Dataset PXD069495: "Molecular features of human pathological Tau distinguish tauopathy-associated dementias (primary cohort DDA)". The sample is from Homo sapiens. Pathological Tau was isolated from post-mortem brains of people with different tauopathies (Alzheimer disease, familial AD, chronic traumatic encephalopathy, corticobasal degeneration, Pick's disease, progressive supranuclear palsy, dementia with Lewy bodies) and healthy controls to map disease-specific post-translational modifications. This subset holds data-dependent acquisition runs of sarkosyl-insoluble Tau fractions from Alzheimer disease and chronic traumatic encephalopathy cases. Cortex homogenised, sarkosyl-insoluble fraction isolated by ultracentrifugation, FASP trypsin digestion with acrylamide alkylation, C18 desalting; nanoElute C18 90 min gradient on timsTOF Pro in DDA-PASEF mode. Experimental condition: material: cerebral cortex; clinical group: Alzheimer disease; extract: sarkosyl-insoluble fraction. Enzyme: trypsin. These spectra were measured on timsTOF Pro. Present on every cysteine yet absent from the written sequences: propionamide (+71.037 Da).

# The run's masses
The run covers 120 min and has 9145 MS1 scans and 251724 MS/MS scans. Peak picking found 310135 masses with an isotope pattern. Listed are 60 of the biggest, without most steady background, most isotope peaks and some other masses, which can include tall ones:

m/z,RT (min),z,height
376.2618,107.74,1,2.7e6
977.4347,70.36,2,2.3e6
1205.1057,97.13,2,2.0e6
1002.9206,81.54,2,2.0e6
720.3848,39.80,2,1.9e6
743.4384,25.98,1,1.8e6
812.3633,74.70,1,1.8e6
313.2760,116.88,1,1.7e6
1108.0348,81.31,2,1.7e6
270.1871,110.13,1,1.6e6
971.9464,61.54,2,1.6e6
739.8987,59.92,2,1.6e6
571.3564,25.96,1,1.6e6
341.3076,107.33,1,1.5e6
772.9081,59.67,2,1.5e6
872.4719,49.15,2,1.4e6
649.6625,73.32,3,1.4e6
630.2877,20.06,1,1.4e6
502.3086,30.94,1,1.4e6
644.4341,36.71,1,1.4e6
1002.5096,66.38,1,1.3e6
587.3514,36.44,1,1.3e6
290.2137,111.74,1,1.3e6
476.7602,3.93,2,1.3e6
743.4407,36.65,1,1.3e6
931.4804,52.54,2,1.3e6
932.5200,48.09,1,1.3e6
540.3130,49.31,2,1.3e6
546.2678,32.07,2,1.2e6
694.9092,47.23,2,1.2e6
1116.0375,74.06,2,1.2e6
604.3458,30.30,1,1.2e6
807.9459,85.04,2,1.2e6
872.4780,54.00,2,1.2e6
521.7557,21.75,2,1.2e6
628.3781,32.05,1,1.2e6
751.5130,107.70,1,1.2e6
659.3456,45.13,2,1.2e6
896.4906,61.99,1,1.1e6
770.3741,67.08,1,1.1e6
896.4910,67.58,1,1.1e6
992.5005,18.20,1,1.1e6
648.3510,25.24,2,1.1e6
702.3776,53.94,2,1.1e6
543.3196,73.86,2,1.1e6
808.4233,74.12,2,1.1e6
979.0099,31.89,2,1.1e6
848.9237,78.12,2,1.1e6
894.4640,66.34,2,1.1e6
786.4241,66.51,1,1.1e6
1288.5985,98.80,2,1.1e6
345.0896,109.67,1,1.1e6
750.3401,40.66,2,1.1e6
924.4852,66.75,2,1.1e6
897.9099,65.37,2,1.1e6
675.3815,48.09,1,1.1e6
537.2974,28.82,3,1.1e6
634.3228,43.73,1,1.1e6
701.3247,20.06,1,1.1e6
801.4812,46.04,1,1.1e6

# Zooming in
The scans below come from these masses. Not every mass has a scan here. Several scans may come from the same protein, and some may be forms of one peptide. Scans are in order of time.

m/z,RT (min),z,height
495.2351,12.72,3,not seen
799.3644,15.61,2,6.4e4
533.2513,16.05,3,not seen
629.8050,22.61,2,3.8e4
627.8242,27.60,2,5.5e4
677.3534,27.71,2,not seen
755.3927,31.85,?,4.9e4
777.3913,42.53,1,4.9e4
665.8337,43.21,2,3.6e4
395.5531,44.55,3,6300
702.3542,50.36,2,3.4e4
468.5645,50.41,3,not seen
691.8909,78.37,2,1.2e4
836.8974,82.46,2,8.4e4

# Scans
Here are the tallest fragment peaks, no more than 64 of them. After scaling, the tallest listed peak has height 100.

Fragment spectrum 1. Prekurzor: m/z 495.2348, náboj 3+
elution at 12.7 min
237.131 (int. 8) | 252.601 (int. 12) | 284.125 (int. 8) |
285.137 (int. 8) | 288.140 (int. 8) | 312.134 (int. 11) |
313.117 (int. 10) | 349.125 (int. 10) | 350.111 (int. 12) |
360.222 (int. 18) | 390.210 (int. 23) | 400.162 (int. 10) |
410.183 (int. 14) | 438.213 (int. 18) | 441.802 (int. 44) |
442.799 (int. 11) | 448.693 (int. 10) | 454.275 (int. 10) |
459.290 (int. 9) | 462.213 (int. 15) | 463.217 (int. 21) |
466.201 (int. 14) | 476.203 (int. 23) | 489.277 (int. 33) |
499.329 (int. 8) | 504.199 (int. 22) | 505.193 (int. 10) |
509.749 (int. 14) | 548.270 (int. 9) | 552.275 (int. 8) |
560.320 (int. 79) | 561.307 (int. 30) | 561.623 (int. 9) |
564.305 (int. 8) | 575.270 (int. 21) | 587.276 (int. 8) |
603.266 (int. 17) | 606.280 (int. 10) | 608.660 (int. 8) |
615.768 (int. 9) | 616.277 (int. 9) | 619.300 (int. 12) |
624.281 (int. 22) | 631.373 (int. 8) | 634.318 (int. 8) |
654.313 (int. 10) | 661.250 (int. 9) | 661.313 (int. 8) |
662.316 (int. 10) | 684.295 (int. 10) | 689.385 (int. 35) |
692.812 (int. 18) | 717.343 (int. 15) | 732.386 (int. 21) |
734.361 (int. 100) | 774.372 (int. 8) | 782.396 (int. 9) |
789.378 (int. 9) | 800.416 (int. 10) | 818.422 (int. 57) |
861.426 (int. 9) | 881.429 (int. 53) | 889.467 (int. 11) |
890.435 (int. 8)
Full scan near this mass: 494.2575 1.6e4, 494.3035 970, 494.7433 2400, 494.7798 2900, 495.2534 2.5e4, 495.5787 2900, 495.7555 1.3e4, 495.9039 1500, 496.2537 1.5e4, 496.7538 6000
Annotation: 390.21 is y3+ +NTR | 489.28 is y4+ +V | 560.32 is y5+ +A | 734.36 is y6+ +C | 881.43 is y7+ +F | 509.75 is y8++ +H | 624.28 is y10++ +DN | 692.81 is y11++ +H | 462.21 is y11+++ | 237.13 is b2+ +VH | 466.20 is b4+ +DN | 603.27 is b5+ +H | 717.34 is y6-NH3+ | 615.77 is y10-NH3++ | 684.30 is y11-NH3++ | 438.21 is a4+ | 575.27 is a5+
Putative peptide: VHDNHFCAVNTR
Match probability: 99%
From: Coronin-2B (CORO2B, Q9UQ03)

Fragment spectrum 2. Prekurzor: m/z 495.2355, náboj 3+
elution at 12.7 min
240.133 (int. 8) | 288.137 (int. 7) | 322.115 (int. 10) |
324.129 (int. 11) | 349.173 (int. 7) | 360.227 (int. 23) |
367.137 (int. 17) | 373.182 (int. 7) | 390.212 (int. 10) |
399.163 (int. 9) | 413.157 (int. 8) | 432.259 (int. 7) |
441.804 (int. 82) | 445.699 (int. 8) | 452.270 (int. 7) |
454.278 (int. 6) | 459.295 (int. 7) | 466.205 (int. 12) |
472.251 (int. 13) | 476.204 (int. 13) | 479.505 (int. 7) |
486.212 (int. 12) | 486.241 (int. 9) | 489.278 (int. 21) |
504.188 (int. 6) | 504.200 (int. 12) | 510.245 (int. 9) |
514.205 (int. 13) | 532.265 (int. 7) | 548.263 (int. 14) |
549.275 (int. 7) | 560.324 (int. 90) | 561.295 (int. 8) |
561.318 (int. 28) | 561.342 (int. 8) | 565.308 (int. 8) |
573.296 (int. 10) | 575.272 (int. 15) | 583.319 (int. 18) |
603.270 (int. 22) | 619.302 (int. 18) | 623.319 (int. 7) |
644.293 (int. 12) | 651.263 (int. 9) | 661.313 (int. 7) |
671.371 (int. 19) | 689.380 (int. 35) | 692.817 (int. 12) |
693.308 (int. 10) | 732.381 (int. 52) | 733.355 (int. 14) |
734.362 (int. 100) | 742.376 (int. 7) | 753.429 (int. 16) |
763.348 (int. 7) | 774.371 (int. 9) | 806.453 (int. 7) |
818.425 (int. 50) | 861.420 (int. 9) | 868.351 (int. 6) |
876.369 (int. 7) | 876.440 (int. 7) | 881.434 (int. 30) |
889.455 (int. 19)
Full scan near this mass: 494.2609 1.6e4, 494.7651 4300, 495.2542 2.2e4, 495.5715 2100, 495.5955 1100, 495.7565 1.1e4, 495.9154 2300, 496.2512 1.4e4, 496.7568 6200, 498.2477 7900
Same precursor as scan 1 and at about the same time. Recurring here: that scan's b4+, b5+, y3+, y4+, y5+, y6+, y7+ and y11++.
Annotation: 390.21 is y3+ +NTR | 489.28 is y4+ +V | 560.32 is y5+ +A | 734.36 is y6+ +C | 881.43 is y7+ +F | 692.82 is y11++ | 466.21 is b4+ | 603.27 is b5+ +H | 373.18 is y3-NH3+ | 472.25 is y4-NH3+ | 575.27 is a5+ | 367.14 is internal HDN | 504.20 is internal HDNH | 514.21 is internal DNHF
Putative peptide: VHDNHFCAVNTR
Match probability: 99%
From: Coronin-2B (CORO2B, Q9UQ03)

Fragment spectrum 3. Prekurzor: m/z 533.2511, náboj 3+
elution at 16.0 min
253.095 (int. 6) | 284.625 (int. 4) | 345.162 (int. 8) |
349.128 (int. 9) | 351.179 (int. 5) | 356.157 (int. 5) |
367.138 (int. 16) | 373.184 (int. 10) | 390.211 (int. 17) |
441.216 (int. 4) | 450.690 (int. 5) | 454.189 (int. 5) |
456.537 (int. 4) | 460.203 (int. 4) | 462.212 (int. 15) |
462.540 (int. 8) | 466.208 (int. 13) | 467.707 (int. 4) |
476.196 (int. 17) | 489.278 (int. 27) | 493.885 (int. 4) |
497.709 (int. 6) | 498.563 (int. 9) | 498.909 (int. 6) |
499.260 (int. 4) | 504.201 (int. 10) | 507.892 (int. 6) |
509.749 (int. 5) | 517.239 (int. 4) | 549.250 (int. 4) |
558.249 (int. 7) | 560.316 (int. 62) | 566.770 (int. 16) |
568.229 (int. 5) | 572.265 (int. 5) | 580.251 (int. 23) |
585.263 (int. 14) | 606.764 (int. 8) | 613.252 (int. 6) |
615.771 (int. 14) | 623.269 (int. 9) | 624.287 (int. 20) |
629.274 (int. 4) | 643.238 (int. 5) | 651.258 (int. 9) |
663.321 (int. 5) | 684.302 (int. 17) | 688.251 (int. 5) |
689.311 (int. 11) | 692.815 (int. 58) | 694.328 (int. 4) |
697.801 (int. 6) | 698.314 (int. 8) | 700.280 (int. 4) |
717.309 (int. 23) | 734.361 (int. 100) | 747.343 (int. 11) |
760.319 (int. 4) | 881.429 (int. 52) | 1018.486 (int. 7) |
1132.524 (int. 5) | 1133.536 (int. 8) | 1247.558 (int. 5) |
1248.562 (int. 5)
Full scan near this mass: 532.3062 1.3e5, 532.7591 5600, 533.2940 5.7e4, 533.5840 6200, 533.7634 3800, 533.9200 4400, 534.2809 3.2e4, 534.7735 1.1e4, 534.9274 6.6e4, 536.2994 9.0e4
Relative to scan 2, this peptide measures about 114.05 Da heavier. The peaks in common include scan 2's y3+, y4+, y5+, y6+, y7+ and y11++. Moved by the same mass: scan 2's b4+ to 580.25 (b5+ here), b5+ to 717.31 (b6+ here).
Annotation: 390.21 is y3+ +NTR | 489.28 is y4+ +V | 560.32 is y5+ +A | 734.36 is y6+ +C | 881.43 is y7+ +F | 441.22 is y7++ | 1018.49 is y8+ +H | 509.75 is y8++ | 1132.52 is y9+ +N | 566.77 is y9++ | 1247.56 is y10+ +D | 624.29 is y10++ | 692.82 is y11++ +H | 462.21 is y11+++ | 351.18 is b3+ +NVH | 466.21 is b4+ +D | 580.25 is b5+ +N | 717.31 is b6+ +H | 373.18 is y3-NH3+ | 558.25 is y9-NH3++ | 615.77 is y10-NH3++ | 684.30 is y11-NH3++ | 700.28 is b6-NH3+ | 689.31 is a6+ | 253.10 is internal HD | 345.16 is internal CAV | 367.14 is internal HDN | 1248.56 is y10+ 13C
Putative peptide: NVHDNHFCAVNTR
Match probability: 99%
From: Coronin-2B (CORO2B, Q9UQ03)

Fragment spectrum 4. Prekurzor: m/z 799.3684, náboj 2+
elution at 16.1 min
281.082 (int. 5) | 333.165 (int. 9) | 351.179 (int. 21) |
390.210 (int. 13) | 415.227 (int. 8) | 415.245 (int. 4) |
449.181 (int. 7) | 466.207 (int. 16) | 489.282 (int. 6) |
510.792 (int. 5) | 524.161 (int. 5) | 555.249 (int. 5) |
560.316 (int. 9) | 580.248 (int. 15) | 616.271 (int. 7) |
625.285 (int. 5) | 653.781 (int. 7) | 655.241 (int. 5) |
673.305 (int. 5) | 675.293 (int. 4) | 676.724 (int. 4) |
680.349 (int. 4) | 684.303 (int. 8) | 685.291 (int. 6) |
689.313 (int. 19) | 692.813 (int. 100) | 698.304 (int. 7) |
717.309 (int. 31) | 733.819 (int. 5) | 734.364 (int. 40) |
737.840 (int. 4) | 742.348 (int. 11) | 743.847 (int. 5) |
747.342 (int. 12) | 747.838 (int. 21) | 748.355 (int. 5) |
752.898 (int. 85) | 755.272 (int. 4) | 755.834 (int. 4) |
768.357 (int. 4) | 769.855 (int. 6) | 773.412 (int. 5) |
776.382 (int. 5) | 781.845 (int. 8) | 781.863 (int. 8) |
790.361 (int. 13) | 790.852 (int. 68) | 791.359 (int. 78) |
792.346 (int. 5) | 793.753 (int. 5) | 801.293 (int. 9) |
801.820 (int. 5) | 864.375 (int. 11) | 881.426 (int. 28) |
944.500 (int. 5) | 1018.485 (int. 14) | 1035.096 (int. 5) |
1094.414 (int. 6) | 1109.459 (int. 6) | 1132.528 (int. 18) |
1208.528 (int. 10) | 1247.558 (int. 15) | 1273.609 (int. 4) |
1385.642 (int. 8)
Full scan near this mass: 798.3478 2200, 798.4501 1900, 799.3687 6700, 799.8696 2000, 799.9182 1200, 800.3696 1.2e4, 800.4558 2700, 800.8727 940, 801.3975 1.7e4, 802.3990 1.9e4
The same neutral mass as scan 3, at another charge and at about the same time. The peaks in common include scan 3's y4+, y5+, y6+, y7+, y8+, y9+, y10+ and y11++.
Annotation: 390.21 is y3+ +NTR | 489.28 is y4+ +V | 560.32 is y5+ +A | 734.36 is y6+ +C | 881.43 is y7+ +F | 1018.49 is y8+ +H | 1132.53 is y9+ +N | 1247.56 is y10+ +D | 692.81 is y11++ +H | 742.35 is y12++ +V | 351.18 is b3+ +NVH | 466.21 is b4+ +D | 580.25 is b5+ +N | 717.31 is b6+ +H | 864.38 is b7+ +F | 1109.46 is b9+ +CA | 1208.53 is b10+ +V | 684.30 is y11-NH3++ | 333.17 is b3-H2O+ | 449.18 is b4-NH3+ | 689.31 is a6+ | 790.36 is precursor-H2O++ | 790.85 is precursor-NH3++ | 791.36 is precursor-NH3++ 13C
Putative peptide: NVHDNHFCAVNTR
Match probability: 99%
From: Coronin-2B (CORO2B, Q9UQ03)

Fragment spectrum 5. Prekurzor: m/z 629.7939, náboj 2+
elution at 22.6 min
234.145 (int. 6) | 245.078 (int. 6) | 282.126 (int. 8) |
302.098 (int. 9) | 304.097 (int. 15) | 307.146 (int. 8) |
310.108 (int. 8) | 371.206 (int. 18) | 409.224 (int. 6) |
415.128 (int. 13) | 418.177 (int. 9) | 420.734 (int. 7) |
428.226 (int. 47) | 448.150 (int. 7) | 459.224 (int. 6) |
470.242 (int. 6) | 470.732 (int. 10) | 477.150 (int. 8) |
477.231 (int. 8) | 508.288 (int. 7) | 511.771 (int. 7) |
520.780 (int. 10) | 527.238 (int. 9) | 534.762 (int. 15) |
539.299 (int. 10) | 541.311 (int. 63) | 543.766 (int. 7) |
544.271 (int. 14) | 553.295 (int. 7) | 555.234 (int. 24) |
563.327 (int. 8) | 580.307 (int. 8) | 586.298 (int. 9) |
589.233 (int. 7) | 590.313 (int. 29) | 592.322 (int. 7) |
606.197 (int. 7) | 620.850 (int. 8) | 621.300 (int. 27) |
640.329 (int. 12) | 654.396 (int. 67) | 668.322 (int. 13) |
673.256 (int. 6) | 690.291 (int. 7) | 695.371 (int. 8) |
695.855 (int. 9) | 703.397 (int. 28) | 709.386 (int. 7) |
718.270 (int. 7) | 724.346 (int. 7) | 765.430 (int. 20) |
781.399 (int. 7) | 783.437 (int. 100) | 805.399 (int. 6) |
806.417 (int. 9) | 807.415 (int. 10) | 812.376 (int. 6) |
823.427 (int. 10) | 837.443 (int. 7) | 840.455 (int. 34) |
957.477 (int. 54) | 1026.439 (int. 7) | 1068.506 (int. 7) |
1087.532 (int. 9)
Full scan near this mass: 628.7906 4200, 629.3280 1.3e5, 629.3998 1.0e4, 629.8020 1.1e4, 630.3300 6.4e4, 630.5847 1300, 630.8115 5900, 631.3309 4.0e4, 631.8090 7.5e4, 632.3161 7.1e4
Annotation: 234.15 is y2+ +SK | 371.21 is y3+ +H | 428.23 is y4+ +G | 541.31 is y5+ +L | 654.40 is y6+ +L | 783.44 is y7+ +E | 957.48 is y8+ +C | 543.77 is y9++ +E | 302.10 is b3+ +GDE | 718.27 is b6+ +CEL | 765.43 is y7-H2O+ | 470.24 is y8-H2O++ | 470.73 is y8-NH3++ | 1068.51 is y9-H2O+ | 534.76 is y9-H2O++ | 245.08 is internal DE | 304.10 is internal EC
Putative peptide: GDECELLGHSK
Match probability: 99%
From: Elongation factor Tu, mitochondrial (TUFM, P49411)

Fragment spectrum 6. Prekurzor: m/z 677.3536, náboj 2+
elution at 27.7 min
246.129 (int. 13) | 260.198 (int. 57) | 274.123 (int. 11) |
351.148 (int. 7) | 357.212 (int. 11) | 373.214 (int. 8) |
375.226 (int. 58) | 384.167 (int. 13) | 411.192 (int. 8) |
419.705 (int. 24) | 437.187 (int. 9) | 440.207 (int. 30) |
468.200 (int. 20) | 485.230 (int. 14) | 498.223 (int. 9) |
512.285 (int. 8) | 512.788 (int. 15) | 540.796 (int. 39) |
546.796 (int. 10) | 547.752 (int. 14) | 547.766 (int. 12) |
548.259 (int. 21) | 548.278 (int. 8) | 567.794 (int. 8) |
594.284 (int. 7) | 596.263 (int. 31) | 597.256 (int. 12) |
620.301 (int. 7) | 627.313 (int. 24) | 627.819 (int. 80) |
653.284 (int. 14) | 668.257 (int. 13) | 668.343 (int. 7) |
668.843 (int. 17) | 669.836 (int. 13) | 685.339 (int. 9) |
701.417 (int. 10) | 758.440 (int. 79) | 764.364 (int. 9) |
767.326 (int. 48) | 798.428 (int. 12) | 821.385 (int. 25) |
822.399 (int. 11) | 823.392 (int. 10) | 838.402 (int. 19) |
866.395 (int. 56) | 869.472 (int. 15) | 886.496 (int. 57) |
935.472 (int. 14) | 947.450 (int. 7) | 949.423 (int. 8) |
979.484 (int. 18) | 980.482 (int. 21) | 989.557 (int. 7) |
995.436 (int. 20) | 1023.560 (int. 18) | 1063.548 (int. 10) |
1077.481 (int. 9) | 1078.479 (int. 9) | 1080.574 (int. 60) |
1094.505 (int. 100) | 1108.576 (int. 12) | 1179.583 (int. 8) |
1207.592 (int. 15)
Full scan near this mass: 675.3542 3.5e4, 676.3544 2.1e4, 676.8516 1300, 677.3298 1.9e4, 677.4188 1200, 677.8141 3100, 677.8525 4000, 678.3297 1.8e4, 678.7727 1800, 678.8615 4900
Annotation: 260.20 is y2+ +IK | 375.23 is y3+ +D | 701.42 is y6+ +NVL | 758.44 is y7+ +G | 886.50 is y8+ +Q | 1023.56 is y9+ +H | 512.29 is y9++ | 1080.57 is y10+ +G | 540.80 is y10++ | 627.82 is y11++ +C | 274.12 is b2+ +VC | 468.20 is b4+ +GH | 596.26 is b5+ +Q | 653.28 is b6+ +G | 767.33 is b7+ +N | 384.17 is b7++ | 866.40 is b8+ +V | 979.48 is b9+ +L | 1094.51 is b10+ +D | 547.75 is b10++ | 1207.59 is b11+ +I | 357.21 is y3-H2O+ | 869.47 is y8-NH3+ | 1063.55 is y10-NH3+ | 1077.48 is b10-NH3+ | 246.13 is a2+ | 440.21 is a4+ | 838.40 is a8+ | 668.34 is precursor-H2O++ | 668.84 is precursor-NH3++ | 437.19 is internal HQGN | 980.48 is b9+ 13C | 1078.48 is b10-NH3+ 13C
Putative peptide: VCGHQGNVLDIK
Match probability: 99%
From: Coronin-2B (CORO2B, Q9UQ03)

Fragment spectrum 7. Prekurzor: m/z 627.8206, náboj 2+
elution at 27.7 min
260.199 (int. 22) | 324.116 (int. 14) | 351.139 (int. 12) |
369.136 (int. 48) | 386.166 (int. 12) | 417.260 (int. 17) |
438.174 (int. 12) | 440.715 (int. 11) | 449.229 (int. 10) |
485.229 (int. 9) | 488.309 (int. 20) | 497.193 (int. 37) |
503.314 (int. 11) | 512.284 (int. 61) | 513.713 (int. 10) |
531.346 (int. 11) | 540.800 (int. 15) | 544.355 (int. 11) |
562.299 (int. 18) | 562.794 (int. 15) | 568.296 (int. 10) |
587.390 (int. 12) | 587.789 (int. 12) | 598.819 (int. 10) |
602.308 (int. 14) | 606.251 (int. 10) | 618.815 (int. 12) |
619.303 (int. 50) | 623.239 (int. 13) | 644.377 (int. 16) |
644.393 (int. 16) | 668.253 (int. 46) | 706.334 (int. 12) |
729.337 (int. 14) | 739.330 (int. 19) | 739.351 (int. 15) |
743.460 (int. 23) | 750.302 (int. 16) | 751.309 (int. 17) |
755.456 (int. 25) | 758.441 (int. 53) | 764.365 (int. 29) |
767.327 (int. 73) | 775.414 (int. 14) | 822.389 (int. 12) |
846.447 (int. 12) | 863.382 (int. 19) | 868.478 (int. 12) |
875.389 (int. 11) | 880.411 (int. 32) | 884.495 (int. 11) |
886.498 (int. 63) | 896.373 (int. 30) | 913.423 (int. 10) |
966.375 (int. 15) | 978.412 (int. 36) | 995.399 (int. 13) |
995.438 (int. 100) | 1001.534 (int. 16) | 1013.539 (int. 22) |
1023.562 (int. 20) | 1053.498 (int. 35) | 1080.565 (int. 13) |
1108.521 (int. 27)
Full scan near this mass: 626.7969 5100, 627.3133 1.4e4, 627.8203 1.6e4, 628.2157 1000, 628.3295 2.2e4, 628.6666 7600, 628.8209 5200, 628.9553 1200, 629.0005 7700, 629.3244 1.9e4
Against scan 6, this peptide measures about 99.07 Da lighter. The peaks in common include scan 6's y2+, y7+, y8+, y9+, y9++ and y10++. Moved by the same mass: that scan's b4+ to 369.14 (b3+ here), b5+ to 497.19 (b4+ here), b7+ to 668.25 (b6+ here), b8+ to 767.33 (b7+ here), b9+ to 880.41 (b8+ here).
Annotation: 260.20 is y2+ +IK | 488.31 is y4+ +LD | 758.44 is y7+ +GNV | 886.50 is y8+ +Q | 1023.56 is y9+ +H | 512.28 is y9++ | 540.80 is y10++ +G | 369.14 is b3+ +CGH | 497.19 is b4+ +Q | 668.25 is b6+ +GN | 767.33 is b7+ +V | 880.41 is b8+ +L | 440.72 is b8++ | 995.44 is b9+ +D | 1108.52 is b10+ +I | 750.30 is b7-NH3+ | 863.38 is b8-NH3+ | 978.41 is b9-NH3+ | 739.33 is a7+ | 618.82 is precursor-H2O++ | 619.30 is precursor-NH3++
Putative peptide: CGHQGNVLDIK
Match probability: 99%
From: Coronin-2B (CORO2B, Q9UQ03)

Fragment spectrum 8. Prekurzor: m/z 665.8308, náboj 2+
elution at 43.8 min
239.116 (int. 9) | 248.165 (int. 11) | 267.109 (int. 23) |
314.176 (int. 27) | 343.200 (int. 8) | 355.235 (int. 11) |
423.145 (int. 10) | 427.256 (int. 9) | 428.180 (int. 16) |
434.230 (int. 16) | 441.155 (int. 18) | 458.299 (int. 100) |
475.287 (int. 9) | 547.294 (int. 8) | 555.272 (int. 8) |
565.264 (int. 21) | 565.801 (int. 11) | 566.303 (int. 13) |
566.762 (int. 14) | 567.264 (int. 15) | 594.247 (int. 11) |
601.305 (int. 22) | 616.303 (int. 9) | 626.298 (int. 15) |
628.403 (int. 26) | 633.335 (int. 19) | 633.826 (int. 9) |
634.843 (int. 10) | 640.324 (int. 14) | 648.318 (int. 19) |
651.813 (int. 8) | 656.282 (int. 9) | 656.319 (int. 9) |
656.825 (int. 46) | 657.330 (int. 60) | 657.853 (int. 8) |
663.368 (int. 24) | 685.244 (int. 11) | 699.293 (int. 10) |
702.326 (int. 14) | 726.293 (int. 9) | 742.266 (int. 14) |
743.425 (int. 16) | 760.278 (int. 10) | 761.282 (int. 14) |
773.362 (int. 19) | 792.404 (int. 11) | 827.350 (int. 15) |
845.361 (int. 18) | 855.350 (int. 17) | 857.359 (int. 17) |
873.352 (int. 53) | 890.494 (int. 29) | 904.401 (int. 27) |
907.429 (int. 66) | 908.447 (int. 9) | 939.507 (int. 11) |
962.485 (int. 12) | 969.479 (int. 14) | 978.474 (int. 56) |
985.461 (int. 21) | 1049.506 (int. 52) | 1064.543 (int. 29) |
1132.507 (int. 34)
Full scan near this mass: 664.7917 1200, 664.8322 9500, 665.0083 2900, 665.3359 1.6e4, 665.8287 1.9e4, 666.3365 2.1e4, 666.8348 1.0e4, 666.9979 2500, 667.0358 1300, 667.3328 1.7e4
Annotation: 248.17 is y2+ +TK | 458.30 is y4+ +PI | 628.40 is y6+ +GI | 743.43 is y7+ +D | 890.49 is y8+ +F | 1064.54 is y9+ +C | 601.31 is y10++ +H | 267.11 is b2+ +EH | 441.16 is b3+ +C | 760.28 is b6+ +FDG | 873.35 is b7+ +I | 423.15 is b3-H2O+ | 685.24 is b5-H2O+ | 742.27 is b6-H2O+ | 855.35 is b7-H2O+ | 428.18 is b7-H2O++ | 239.12 is a2+ | 845.36 is a7+ | 656.83 is precursor-H2O++ | 657.33 is precursor-H2O++ 13C
Putative peptide: EHCFDGIPITK
Match probability: 99%
From: Coronin-2B (CORO2B, Q9UQ03)

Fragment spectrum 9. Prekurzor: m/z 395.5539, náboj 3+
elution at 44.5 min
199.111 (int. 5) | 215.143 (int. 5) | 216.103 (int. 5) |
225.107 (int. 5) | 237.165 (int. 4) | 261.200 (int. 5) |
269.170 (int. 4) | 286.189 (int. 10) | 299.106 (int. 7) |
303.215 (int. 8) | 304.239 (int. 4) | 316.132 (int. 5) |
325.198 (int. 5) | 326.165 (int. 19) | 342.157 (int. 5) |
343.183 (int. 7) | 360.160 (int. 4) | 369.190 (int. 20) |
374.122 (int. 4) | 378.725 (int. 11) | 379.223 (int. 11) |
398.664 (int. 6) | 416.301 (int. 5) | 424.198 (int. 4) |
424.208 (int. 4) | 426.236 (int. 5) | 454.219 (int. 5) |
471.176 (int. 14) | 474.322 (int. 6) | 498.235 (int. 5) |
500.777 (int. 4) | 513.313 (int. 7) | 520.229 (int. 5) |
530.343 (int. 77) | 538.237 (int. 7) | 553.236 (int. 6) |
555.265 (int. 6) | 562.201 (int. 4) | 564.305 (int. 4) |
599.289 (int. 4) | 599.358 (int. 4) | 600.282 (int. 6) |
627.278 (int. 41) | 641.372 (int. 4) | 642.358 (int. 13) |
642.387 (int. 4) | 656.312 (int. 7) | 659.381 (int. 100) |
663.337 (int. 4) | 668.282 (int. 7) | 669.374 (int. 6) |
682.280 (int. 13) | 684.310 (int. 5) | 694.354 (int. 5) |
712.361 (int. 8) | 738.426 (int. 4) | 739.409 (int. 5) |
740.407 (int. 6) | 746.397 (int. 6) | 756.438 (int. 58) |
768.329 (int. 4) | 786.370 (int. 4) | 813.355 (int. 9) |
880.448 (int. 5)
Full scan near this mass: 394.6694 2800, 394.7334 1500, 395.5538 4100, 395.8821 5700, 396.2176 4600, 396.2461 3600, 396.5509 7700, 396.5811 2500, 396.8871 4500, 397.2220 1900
Annotation: 303.22 is y2+ +KR | 416.30 is y3+ +L | 237.17 is y4++ +G | 530.34 is y5+ +G | 659.38 is y6+ +E | 756.44 is y7+ +P | 378.73 is y7++ | 316.13 is b2+ +WE | 286.19 is y2-NH3+ | 513.31 is y5-NH3+ | 641.37 is y6-H2O+ | 642.36 is y6-NH3+ | 738.43 is y7-H2O+ | 739.41 is y7-NH3+
Putative peptide: WEIPEGGLKR
Match probability: 99%
From: Coronin-2B (CORO2B, Q9UQ03)

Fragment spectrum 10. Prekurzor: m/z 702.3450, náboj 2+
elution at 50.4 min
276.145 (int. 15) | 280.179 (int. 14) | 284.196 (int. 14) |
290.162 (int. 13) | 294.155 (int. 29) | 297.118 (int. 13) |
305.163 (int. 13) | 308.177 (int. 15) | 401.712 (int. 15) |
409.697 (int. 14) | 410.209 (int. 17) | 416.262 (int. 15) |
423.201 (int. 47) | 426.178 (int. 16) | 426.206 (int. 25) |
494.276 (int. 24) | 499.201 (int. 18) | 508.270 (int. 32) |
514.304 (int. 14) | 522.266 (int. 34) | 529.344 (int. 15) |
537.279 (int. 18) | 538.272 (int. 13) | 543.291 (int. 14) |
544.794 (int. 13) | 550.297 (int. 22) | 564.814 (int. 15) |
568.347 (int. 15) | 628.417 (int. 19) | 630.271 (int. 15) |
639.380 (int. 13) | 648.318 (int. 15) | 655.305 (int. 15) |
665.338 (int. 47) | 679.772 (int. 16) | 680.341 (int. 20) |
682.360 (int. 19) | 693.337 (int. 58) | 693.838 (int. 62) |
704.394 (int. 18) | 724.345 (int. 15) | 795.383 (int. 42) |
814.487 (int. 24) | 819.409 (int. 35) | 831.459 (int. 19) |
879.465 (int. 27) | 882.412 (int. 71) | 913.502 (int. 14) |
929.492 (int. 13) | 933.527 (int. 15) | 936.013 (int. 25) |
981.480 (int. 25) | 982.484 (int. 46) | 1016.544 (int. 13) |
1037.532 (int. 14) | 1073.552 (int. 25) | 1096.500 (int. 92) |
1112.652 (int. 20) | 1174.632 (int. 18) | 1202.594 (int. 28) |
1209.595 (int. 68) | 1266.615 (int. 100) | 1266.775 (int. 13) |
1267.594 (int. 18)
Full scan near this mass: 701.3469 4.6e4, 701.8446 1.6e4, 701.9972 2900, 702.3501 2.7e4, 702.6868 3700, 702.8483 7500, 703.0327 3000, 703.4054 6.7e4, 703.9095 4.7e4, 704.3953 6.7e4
Annotation: 550.30 is y4+ | 724.35 is y5+ +C | 795.38 is y6+ +A | 882.41 is y7+ +S | 981.48 is y8+ +V | 1096.50 is y9+ +D | 1209.60 is y10+ +L | 1266.62 is y11+ +G | 308.18 is b3+ +HGL | 423.20 is b4+ +D | 522.27 is b5+ +V | 680.34 is b7+ +SA | 305.16 is y2-NH3+ | 290.16 is b3-H2O+ | 280.18 is a3+ | 494.28 is a5+ | 693.34 is precursor-H2O++ | 693.84 is precursor-NH3++
Putative peptide: HGLDVSACEVFR
Match probability: 99%
From: Coronin-2B (CORO2B, Q9UQ03)

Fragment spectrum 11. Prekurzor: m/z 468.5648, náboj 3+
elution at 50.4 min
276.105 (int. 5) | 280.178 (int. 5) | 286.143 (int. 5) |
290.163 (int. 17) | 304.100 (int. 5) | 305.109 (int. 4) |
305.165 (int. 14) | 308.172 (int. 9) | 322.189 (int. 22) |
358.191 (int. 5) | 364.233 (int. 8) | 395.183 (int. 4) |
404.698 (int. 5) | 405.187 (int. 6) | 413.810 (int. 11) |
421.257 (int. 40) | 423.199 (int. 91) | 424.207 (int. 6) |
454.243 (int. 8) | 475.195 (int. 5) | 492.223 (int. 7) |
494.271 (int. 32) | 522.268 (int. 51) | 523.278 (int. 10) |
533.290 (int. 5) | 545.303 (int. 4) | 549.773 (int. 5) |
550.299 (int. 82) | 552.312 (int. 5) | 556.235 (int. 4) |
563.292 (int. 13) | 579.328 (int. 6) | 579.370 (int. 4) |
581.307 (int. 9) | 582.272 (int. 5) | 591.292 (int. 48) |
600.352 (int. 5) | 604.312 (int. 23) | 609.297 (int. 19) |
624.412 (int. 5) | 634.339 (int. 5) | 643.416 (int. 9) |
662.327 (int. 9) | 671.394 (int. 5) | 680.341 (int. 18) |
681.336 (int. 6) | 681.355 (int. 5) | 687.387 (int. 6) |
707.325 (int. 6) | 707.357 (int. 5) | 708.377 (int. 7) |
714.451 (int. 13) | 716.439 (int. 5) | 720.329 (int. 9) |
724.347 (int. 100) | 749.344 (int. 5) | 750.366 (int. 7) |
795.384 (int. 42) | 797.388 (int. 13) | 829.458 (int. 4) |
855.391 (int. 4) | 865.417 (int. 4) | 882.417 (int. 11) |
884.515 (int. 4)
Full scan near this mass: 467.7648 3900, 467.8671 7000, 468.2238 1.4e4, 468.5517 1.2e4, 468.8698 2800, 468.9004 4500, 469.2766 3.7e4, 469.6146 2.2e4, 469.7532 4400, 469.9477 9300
Same neutral mass as scan 10, in a different charge state and at about the same time. Shared peaks include that scan's b3+, b4+, b5+, b7+, y4+, y5+, y6+ and y7+.
Annotation: 322.19 is y2+ +FR | 421.26 is y3+ +V | 550.30 is y4+ +E | 724.35 is y5+ +C | 795.38 is y6+ +A | 882.42 is y7+ +S | 308.17 is b3+ +HGL | 423.20 is b4+ +D | 522.27 is b5+ +V | 609.30 is b6+ +S | 680.34 is b7+ +A | 492.22 is b9++ +CE | 305.17 is y2-NH3+ | 707.33 is y5-NH3+ | 290.16 is b3-H2O+ | 405.19 is b4-H2O+ | 591.29 is b6-H2O+ | 662.33 is b7-H2O+ | 280.18 is a3+ | 494.27 is a5+ | 581.31 is a6+ | 286.14 is internal GLD | 304.10 is internal CE
Putative peptide: HGLDVSACEVFR
Match probability: 99%
From: Coronin-2B (CORO2B, Q9UQ03)

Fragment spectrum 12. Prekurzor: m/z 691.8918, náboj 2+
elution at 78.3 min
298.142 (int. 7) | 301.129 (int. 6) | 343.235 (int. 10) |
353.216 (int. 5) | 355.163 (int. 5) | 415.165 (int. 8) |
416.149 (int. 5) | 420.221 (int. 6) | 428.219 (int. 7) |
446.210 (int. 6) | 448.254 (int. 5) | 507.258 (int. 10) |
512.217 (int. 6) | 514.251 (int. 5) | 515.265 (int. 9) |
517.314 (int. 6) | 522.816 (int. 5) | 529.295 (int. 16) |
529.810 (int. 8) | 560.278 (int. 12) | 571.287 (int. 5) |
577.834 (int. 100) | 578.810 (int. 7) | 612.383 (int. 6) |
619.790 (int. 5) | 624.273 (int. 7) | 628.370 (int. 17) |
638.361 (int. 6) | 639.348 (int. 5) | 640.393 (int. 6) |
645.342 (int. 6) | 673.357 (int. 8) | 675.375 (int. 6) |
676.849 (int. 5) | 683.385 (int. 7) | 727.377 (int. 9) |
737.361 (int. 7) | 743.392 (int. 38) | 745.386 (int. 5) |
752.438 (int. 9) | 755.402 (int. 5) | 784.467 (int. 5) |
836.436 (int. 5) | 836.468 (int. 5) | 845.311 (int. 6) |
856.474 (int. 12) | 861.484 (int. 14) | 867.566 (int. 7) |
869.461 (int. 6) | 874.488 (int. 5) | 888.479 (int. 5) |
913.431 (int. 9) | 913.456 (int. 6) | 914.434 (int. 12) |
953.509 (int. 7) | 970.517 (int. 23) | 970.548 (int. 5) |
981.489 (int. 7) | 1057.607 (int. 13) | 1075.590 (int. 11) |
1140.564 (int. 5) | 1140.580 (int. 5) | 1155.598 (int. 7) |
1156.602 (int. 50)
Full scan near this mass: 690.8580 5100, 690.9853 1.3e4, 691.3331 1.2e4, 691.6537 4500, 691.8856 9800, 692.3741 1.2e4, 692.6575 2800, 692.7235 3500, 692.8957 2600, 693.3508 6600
Annotation: 343.24 is y3+ +PVK | 529.30 is y5+ +GE | 628.37 is y6+ +V | 743.39 is y7+ +D | 856.47 is y8+ +L | 970.52 is y9+ +N | 1156.60 is y10+ +W | 578.81 is y10++ | 640.39 is b5+ | 755.40 is b6+ +D | 420.22 is y8-NH3++ | 953.51 is y9-NH3+ | 836.47 is b7-H2O+ | 612.38 is a5+ | 683.39 is precursor-NH3++
Putative peptide: LIWNLDVGEPVK
Match probability: 99%
From: Coronin-2B (CORO2B, Q9UQ03)

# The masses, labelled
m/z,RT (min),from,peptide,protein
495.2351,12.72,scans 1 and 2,VHDNHFCAVNTR,CORO2B
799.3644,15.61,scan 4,NVHDNHFCAVNTR,CORO2B
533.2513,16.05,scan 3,NVHDNHFCAVNTR,CORO2B
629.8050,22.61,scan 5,GDECELLGHSK,TUFM
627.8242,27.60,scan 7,CGHQGNVLDIK,CORO2B
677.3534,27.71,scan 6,VCGHQGNVLDIK,CORO2B
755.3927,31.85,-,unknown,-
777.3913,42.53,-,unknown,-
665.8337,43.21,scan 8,EHCFDGIPITK,CORO2B
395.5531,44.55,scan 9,WEIPEGGLKR,CORO2B
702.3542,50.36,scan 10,HGLDVSACEVFR,CORO2B
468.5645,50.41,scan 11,HGLDVSACEVFR,CORO2B
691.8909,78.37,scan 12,LIWNLDVGEPVK,CORO2B
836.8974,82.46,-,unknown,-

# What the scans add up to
- Scans 1, 2, 3, 4, 6, 7, 8, 9, 10, 11 and 12: 8 peptides of Coronin-2B (CORO2B, Q9UQ03). These scans cover residues 28-51, 83-94, 115-124, 163-174 and 328-339 of its 480 residues.